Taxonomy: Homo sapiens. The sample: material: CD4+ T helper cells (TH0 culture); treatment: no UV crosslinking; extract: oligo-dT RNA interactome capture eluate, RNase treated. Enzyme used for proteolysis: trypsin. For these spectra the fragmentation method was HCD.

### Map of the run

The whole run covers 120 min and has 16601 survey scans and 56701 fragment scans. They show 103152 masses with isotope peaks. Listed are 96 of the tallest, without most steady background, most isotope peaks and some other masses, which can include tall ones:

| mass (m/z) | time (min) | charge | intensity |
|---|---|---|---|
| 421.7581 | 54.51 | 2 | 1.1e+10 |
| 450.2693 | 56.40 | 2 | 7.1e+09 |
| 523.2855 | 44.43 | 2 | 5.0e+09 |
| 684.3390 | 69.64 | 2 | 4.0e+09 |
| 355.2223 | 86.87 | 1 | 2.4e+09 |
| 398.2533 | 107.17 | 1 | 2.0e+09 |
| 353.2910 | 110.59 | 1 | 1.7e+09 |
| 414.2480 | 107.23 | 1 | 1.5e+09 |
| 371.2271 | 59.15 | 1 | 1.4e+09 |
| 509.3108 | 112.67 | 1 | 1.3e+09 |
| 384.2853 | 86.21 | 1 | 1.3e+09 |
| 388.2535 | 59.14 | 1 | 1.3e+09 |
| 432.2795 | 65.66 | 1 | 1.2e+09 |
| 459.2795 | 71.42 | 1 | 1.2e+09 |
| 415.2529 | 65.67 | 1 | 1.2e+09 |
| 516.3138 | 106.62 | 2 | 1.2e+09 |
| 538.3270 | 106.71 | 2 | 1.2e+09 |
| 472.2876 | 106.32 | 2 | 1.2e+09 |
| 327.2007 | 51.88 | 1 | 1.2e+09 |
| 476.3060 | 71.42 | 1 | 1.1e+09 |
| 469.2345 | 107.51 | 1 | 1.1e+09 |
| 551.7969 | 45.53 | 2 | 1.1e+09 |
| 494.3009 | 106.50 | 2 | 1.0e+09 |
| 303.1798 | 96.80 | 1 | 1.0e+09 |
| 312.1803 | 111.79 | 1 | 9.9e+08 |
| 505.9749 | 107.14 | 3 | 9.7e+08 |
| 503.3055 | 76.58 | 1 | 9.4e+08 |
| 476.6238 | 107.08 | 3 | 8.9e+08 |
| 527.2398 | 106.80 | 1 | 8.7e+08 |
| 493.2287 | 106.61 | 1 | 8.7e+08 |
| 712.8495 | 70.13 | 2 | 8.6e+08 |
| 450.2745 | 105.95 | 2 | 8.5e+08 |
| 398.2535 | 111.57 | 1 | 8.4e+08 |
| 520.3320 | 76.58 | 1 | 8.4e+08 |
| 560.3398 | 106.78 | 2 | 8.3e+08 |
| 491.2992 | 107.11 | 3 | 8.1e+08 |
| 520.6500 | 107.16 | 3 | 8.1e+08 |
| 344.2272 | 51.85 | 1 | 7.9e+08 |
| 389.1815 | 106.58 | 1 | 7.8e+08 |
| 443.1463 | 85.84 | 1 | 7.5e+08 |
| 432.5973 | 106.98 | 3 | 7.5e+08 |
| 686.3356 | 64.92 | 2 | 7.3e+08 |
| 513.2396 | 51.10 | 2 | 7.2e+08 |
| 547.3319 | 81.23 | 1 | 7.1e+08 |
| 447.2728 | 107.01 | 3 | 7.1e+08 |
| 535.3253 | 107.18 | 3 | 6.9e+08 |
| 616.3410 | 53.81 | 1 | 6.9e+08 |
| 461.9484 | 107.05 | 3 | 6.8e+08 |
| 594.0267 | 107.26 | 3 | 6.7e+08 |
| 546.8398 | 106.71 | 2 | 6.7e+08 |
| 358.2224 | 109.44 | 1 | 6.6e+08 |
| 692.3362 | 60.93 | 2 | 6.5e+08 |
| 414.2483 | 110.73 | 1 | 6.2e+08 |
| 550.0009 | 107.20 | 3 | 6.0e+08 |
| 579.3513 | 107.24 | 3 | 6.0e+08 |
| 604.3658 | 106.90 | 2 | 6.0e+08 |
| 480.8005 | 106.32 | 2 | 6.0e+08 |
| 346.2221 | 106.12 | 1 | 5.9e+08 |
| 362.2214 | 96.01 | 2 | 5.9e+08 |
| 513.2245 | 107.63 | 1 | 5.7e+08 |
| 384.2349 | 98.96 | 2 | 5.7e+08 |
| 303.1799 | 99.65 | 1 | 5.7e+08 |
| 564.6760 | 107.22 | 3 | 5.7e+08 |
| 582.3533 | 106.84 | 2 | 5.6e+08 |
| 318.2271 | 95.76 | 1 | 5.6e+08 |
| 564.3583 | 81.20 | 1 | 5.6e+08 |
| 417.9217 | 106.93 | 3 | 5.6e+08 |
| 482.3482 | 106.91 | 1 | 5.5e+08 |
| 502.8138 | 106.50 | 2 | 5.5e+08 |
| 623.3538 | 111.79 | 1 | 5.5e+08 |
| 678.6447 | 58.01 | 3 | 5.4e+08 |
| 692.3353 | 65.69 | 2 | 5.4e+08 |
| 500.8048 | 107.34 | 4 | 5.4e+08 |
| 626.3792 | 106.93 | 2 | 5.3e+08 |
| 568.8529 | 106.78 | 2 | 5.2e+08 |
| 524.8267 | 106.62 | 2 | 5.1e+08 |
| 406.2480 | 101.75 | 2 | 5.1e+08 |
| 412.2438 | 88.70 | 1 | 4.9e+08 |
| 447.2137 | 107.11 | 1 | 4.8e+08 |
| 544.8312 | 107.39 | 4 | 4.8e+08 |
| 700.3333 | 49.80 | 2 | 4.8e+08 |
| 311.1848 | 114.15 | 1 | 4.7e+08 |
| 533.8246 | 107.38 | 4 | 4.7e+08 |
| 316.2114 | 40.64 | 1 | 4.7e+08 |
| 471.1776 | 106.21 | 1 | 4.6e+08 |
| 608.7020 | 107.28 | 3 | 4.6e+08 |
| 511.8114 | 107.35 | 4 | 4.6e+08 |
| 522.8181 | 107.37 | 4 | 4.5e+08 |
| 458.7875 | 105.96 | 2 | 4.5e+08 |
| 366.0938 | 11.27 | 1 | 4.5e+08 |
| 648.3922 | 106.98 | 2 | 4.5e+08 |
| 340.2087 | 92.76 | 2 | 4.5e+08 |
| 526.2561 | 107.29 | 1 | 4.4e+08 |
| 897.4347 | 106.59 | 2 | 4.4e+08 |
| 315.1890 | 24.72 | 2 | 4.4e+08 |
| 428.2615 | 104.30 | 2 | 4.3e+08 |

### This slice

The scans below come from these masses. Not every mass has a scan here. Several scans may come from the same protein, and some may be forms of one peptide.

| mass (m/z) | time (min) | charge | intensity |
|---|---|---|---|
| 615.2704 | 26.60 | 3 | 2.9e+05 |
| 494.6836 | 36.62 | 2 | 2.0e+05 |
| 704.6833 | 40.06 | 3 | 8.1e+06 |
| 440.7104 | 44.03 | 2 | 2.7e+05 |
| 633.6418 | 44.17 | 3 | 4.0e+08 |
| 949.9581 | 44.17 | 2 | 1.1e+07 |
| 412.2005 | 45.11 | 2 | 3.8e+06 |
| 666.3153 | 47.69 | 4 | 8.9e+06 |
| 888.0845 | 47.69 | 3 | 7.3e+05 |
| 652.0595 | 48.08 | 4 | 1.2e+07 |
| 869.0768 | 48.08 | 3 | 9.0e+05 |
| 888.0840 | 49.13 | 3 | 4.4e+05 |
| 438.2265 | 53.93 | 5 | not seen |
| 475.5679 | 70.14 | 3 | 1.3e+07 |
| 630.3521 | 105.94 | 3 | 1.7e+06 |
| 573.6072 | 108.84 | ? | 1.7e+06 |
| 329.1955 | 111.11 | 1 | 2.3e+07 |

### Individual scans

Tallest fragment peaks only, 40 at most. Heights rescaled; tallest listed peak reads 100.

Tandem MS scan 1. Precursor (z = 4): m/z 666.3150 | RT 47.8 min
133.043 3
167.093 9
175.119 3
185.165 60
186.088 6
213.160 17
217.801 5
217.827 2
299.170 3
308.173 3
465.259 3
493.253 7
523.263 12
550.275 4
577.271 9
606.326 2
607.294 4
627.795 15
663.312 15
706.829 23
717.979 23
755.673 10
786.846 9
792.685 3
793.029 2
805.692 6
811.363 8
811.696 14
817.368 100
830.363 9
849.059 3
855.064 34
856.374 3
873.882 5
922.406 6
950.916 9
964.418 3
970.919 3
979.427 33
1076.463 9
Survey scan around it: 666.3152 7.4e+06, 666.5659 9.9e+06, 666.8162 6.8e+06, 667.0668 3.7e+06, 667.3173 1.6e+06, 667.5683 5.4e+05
What it could be:
1. VLGQLH(+57.02)GGPSSC(+57.02)SATGTNRSDQYGR: highly likely
Protein: Protease 1 (P15636, Achromobacter lyticus), a common contaminant
Identified fragments:
133.043,C(cam) immonium
175.119,y1
185.165,a2
186.088,internal GQ
213.160,b2
299.170,internal LGQ
308.173,internal LH(+57.02)
493.253,internal GQLH(+57.02)
523.263,y4
577.271,y10++
627.795,y11++
663.312,y12++
706.829,y13++
717.979,y20+++
755.673,y21+++
786.846,y14++
817.368,y23+++
830.363,y15++
855.064,y24+++
873.882,y16++
922.406,y17++
950.916,y18++
970.919,y19-NH3++
979.427,y19++
1076.463,y20++

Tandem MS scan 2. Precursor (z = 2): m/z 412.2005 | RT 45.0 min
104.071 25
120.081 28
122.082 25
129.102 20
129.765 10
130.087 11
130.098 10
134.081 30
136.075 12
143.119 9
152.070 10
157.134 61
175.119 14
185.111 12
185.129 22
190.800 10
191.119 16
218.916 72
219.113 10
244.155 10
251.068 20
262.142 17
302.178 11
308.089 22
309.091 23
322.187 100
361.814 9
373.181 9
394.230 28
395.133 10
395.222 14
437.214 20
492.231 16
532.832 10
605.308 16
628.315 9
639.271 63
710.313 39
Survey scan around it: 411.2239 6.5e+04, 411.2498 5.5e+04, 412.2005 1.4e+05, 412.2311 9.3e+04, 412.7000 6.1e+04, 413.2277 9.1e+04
What it could be:
1. LASDDFR: highly likely
Protein: Keratin, type I cuticular Ha3-I (KRT33A, O76009) (or a close relative), a common contaminant
Identified fragments:
120.081,F immonium
157.134,a2
175.119,y1
185.129,b2
322.187,y2
437.214,y3
639.271,y5
710.313,y6

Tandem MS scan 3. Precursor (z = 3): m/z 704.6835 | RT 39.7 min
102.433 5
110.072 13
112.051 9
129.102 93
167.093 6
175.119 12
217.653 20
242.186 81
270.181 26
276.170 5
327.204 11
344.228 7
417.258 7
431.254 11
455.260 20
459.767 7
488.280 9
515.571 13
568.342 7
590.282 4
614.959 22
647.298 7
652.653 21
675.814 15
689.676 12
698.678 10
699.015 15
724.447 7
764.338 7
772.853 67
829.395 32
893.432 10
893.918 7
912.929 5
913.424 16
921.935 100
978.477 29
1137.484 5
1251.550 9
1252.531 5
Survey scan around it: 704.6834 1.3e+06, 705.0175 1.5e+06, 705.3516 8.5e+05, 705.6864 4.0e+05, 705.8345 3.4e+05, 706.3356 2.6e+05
What it could be: no confident match

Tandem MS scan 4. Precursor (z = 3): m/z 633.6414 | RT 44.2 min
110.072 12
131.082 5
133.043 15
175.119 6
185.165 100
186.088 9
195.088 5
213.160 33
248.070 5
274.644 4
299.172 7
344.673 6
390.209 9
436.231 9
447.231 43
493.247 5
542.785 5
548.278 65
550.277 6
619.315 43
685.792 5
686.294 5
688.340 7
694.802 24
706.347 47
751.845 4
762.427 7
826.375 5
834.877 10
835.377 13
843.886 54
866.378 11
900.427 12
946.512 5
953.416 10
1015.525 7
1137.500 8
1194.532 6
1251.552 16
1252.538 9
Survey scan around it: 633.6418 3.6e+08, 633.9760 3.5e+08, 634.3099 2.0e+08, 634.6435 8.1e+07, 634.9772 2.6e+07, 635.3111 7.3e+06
Relative to scan 1, this peptide measures about 763.33 Da lighter. Recurring here: scan 1's b2 and y1. Moved by the same mass, divided by the ion's charge: that scan's y20++ to 694.802 (y14++ here).
What it could be:
1. VLGQLHGGPSSC(+57.02)SATGTNR: almost certain
Protein: Protease 1 (P15636, Achromobacter lyticus), a common contaminant
Identified fragments:
110.072,H immonium
133.043,C(cam) immonium
175.119,y1
185.165,a2
186.088,internal GQ
195.088,internal HG
213.160,b2
248.070,internal SC(+57.02)
274.644,y5++
299.172,internal LGQ
344.673,y7-H2O++
390.209,y3
436.231,internal GQLH
447.231,y4
548.278,y5
619.315,y6
685.792,y14-H2O++
686.294,y14-NH3++
688.340,y7-H2O
694.802,y14++
706.347,y7
762.427,b8
834.877,y17-H2O++
835.377,y17-NH3++
843.886,y17++
866.378,y8
900.427,y18++
946.512,b10
953.416,y9
1015.525,b11-H2O
1137.500,y11
1194.532,y12
1251.552,y13

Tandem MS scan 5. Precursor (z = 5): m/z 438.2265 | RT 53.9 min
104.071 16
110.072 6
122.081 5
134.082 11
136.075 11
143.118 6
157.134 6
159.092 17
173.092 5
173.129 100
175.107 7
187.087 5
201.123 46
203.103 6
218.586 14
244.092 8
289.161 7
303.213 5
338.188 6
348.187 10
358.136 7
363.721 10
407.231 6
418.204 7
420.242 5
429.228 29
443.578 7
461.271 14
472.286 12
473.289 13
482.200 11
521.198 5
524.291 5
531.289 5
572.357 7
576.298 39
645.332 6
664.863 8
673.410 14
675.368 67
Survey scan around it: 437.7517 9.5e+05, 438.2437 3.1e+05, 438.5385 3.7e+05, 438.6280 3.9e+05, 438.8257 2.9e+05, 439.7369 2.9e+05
What it could be:
1. DQNYPGAIAIHH(+57.02)PNVAEKR: less likely
2. DQNYPGAIAIH(+57.02)HPNVAEKR: less likely
The doubt is over which residue is modified.
Protein: Protease 1 (P15636, Achromobacter lyticus), a common contaminant, if the peptide is right
Identified fragments under the best match:
110.072,H immonium
136.075,Y immonium
244.092,b2
303.213,y2
358.136,b3
407.231,y7++
443.578,y11+++
521.198,b4
664.863,y11++

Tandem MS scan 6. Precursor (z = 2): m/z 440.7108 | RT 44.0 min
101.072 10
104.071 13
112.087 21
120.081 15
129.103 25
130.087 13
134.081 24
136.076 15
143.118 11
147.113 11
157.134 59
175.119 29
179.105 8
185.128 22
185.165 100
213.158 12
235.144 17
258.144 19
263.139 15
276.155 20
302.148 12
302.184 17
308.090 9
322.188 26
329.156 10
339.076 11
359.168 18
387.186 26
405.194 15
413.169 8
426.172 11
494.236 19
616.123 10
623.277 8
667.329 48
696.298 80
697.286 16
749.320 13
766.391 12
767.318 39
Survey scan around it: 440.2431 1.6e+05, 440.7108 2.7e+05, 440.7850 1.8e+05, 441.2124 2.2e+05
Compared with scan 2, the neutral mass is about 57.02 Da heavier. The peaks in common include scan 2's b2, y1 and y2. Shifted by that mass: scan 2's y3 to 494.236, y5 to 696.298.
What it could be:
1. LASDD(+57.02)FR: highly likely
Protein: Keratin, type I cuticular Ha3-I (KRT33A, O76009) (or a close relative), a common contaminant
Identified fragments:
112.087,R-NH3 immonium
120.081,F immonium
157.134,a2
175.119,y1
185.128,b2
322.188,y2
387.186,b4
494.236,y3
696.298,y5
749.320,y6-H2O

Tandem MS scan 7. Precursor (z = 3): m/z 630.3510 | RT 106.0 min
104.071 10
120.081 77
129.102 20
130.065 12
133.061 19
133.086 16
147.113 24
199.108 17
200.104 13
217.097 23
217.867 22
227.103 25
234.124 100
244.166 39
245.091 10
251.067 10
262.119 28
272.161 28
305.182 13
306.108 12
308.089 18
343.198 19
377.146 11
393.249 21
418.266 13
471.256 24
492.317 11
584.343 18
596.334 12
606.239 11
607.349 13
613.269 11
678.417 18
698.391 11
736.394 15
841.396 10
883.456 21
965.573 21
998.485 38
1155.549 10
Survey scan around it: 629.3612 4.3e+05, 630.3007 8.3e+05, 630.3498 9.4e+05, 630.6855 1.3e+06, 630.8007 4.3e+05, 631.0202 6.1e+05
What it could be:
1. (+57.02)-TLAQLNPESSLFIIASK: more likely than not
Protein: Glucose-6-phosphate isomerase (GPI, P06744), if the peptide is right
Identified fragments:
120.081,F immonium
129.102,y1-H2O
147.113,y1
244.166,a2
272.161,b2
305.182,y3
343.198,b3
418.266,y4
471.256,b4
584.343,b5
596.334,y11++
678.417,y6
965.573,y9

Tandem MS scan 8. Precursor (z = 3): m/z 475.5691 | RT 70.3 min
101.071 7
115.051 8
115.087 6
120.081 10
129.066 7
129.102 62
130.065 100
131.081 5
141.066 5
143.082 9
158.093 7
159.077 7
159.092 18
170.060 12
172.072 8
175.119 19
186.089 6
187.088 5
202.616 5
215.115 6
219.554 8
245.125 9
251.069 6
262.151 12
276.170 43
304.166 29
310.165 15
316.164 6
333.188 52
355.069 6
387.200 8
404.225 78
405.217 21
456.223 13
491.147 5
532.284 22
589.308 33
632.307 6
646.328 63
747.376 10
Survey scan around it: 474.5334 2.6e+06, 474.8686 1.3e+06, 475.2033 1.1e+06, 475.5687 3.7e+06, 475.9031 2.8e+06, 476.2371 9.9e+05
What it could be:
1. (+57.02)-VFTSWTGGGAAASR: more likely than not
Protein: Protease 1 (P15636, Achromobacter lyticus), a common contaminant, if the peptide is right
Identified fragments:
101.071,internal GA-CO
115.051,internal GG
115.087,internal AA-CO
120.081,F immonium
129.066,internal GA
129.102,a1
131.081,internal TG-CO
141.066,internal TG-H2O
143.082,internal AA
158.093,y1-NH3
159.077,internal TG
159.092,W immonium
172.072,internal GGG
175.119,y1
186.089,internal GGA
202.616,y4++
245.125,y2-NH3
262.151,y2
276.170,a2
304.166,b2
316.164,y3-NH3
333.188,y3
387.200,b3-H2O
404.225,y4
405.217,b3
532.284,y6
589.308,y7
646.328,y8
747.376,y9

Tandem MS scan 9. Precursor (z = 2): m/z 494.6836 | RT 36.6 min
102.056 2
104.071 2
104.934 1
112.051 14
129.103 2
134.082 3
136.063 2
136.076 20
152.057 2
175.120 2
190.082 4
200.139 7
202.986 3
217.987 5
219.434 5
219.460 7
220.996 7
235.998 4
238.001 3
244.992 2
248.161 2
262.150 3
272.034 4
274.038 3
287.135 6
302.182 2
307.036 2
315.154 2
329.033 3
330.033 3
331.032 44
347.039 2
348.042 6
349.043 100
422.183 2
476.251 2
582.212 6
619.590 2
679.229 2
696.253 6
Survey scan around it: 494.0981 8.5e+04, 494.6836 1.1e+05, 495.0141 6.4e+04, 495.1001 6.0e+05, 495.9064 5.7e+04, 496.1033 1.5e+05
What it could be:
1. (+42.01)-SYNC(+57.02)C(+57.02)SR: highly likely
Protein: Keratin-associated protein 13-3 (KRTAP13-3, Q3SY46) (or a close relative), a common contaminant
Identified fragments:
102.056,a1
136.076,Y immonium
175.120,y1
262.150,y2
422.183,y3
582.212,y4
679.229,y5-NH3
696.253,y5

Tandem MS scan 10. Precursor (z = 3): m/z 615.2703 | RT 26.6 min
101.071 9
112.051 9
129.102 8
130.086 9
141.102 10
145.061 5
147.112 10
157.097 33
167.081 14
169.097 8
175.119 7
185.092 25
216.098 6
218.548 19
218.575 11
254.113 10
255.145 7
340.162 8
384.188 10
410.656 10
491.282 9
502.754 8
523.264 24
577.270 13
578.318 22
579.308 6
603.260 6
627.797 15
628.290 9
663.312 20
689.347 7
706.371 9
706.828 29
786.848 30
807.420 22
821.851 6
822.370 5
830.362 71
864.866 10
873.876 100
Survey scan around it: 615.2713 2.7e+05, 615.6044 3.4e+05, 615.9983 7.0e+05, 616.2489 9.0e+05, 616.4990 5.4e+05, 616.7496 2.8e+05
Compared with scan 1, the neutral mass is about 818.44 Da lighter. Shared peaks include that scan's y4, y10++, y11++, y12++, y13++, y14++, y15++ and y16++.
What it could be:
1. PSSC(+57.02)SATGTNRSDQYGR: almost certain
Protein: Protease 1 (P15636, Achromobacter lyticus), a common contaminant
Identified fragments:
101.071,Q immonium
157.097,a2
167.081,b2-H2O
175.119,y1
185.092,b2
216.098,internal TN
254.113,b3-H2O
523.264,y4
577.270,y10++
627.797,y11++
663.312,y12++
706.828,y13++
786.848,y14++
821.851,y15-NH3++
830.362,y15++
864.866,y16-H2O++
873.876,y16++

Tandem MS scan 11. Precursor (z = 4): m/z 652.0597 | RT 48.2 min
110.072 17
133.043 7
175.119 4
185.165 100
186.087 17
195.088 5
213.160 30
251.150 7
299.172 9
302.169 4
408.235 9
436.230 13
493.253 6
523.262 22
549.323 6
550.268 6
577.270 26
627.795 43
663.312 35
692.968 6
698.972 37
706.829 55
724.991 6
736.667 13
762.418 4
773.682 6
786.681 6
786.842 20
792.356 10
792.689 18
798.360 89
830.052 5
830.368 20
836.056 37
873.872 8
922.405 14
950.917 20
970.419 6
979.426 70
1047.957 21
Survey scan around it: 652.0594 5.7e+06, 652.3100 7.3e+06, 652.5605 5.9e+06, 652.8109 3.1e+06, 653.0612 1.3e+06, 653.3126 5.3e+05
Against scan 1, this peptide measures about 57.02 Da lighter. Shared peaks include that scan's y12++, y13++, y14++, y15++, y16++, y17++, y18++ and y19++. Moved by the same mass, divided by the ion's charge: scan 1's y20++ to 1047.957, y20+++ to 698.972, y21+++ to 736.667, y23+++ to 798.360, y24+++ to 836.056.
What it could be:
1. VLGQLHGGPSSC(+57.02)SATGTNRSDQYGR: almost certain
Protein: Protease 1 (P15636, Achromobacter lyticus), a common contaminant
Identified fragments:
110.072,H immonium
133.043,C(cam) immonium
175.119,y1
185.165,a2
186.087,internal GQ
195.088,internal HG
213.160,b2
251.150,internal LH
299.172,internal LGQ
436.230,internal GQLH
523.262,y4
577.270,y10++
627.795,y11++
663.312,y12++
698.972,y20+++
706.829,y13++
736.667,y21+++
762.418,b8
786.842,y14++
798.360,y23+++
830.368,y15++
836.056,y24+++
873.872,y16++
922.405,y17++
950.917,y18++
970.419,y19-H2O++
979.426,y19++
1047.957,y20++

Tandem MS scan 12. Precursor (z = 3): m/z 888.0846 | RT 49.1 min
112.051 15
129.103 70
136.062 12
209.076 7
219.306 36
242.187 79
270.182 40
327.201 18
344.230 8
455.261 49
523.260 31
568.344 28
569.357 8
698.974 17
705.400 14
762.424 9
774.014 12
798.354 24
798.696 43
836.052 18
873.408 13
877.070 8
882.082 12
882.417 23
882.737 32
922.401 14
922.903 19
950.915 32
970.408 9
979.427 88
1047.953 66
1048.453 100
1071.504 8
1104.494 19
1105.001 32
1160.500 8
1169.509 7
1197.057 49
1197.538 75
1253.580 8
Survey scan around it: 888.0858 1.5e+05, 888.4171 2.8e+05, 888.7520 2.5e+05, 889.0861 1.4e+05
What it could be:
1. (+57.02)-VLGQLHGGPSSC(+57.02)SATGTNRSDQYGR: about even
Protein: Protease 1 (P15636, Achromobacter lyticus), a common contaminant, if the peptide is right
Identified fragments:
129.103,a1
242.187,a2
270.182,b2
327.201,b3
455.261,b4
523.260,y4
568.344,b5
705.400,b6
762.424,b7
798.354,y23+++
836.052,y24+++
882.082,precursor-H2O+++
882.417,precursor-NH3+++
922.401,y17++
922.903,y17++ M+1
950.915,y18++
970.408,y19-H2O++
979.427,y19++
1047.953,y20++
1048.453,y20++ M+1
1104.494,y21++
1105.001,y21++ M+1
1253.580,y24++

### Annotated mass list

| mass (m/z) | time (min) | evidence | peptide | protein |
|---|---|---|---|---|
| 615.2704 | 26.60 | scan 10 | PSSC(+57.02)SATGTNRSDQYGR | Protease 1 (P15636) of Achromobacter lyticus, a contaminant |
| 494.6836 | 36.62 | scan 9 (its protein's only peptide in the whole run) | (+42.01)-SYNC(+57.02)C(+57.02)SR | KRTAP13-3 (or a close relative), a contaminant (rests on one peptide) |
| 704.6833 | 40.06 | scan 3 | unknown | - |
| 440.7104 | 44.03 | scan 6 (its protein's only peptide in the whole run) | LASDD(+57.02)FR | KRT33A (or a close relative), a contaminant (rests on one peptide) |
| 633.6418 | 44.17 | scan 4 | VLGQLHGGPSSC(+57.02)SATGTNR | Protease 1 (P15636) of Achromobacter lyticus, a contaminant |
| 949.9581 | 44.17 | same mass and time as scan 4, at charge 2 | VLGQLHGGPSSC(+57.02)SATGTNR | Protease 1 (P15636) of Achromobacter lyticus, a contaminant |
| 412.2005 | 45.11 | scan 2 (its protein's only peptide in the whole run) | LASDDFR | KRT33A (or a close relative), a contaminant (rests on one peptide) |
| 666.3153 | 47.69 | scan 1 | VLGQLH(+57.02)GGPSSC(+57.02)SATGTNRSDQYGR | Protease 1 (P15636) of Achromobacter lyticus, a contaminant |
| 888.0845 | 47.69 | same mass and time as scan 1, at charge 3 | VLGQLH(+57.02)GGPSSC(+57.02)SATGTNRSDQYGR | Protease 1 (P15636) of Achromobacter lyticus, a contaminant |
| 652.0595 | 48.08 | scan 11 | VLGQLHGGPSSC(+57.02)SATGTNRSDQYGR | Protease 1 (P15636) of Achromobacter lyticus, a contaminant |
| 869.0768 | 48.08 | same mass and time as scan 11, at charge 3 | VLGQLHGGPSSC(+57.02)SATGTNRSDQYGR | Protease 1 (P15636) of Achromobacter lyticus, a contaminant |
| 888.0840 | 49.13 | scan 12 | (+57.02)-VLGQLHGGPSSC(+57.02)SATGTNRSDQYGR (only a guess) | Protease 1 (P15636) of Achromobacter lyticus, a contaminant, if the peptide is right |
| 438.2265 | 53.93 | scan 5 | DQNYPGAIAIHH(+57.02)PNVAEKR (only a guess) | Protease 1 (P15636) of Achromobacter lyticus, a contaminant, if the peptide is right |
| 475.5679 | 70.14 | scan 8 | (+57.02)-VFTSWTGGGAAASR (uncertain) | Protease 1 (P15636) of Achromobacter lyticus, a contaminant, if the peptide is right |
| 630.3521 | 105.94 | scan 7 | (+57.02)-TLAQLNPESSLFIIASK (uncertain) | GPI, if the peptide is right |
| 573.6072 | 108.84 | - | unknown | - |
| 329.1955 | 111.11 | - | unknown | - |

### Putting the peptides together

- Scans 1, 4, 10 and 11: 3 peptides of Protease 1 (P15636, Achromobacter lyticus), a common contaminant. These scans cover residues 410-434 of its 653 residues. Scans 5, 8 and 12 may belong here too.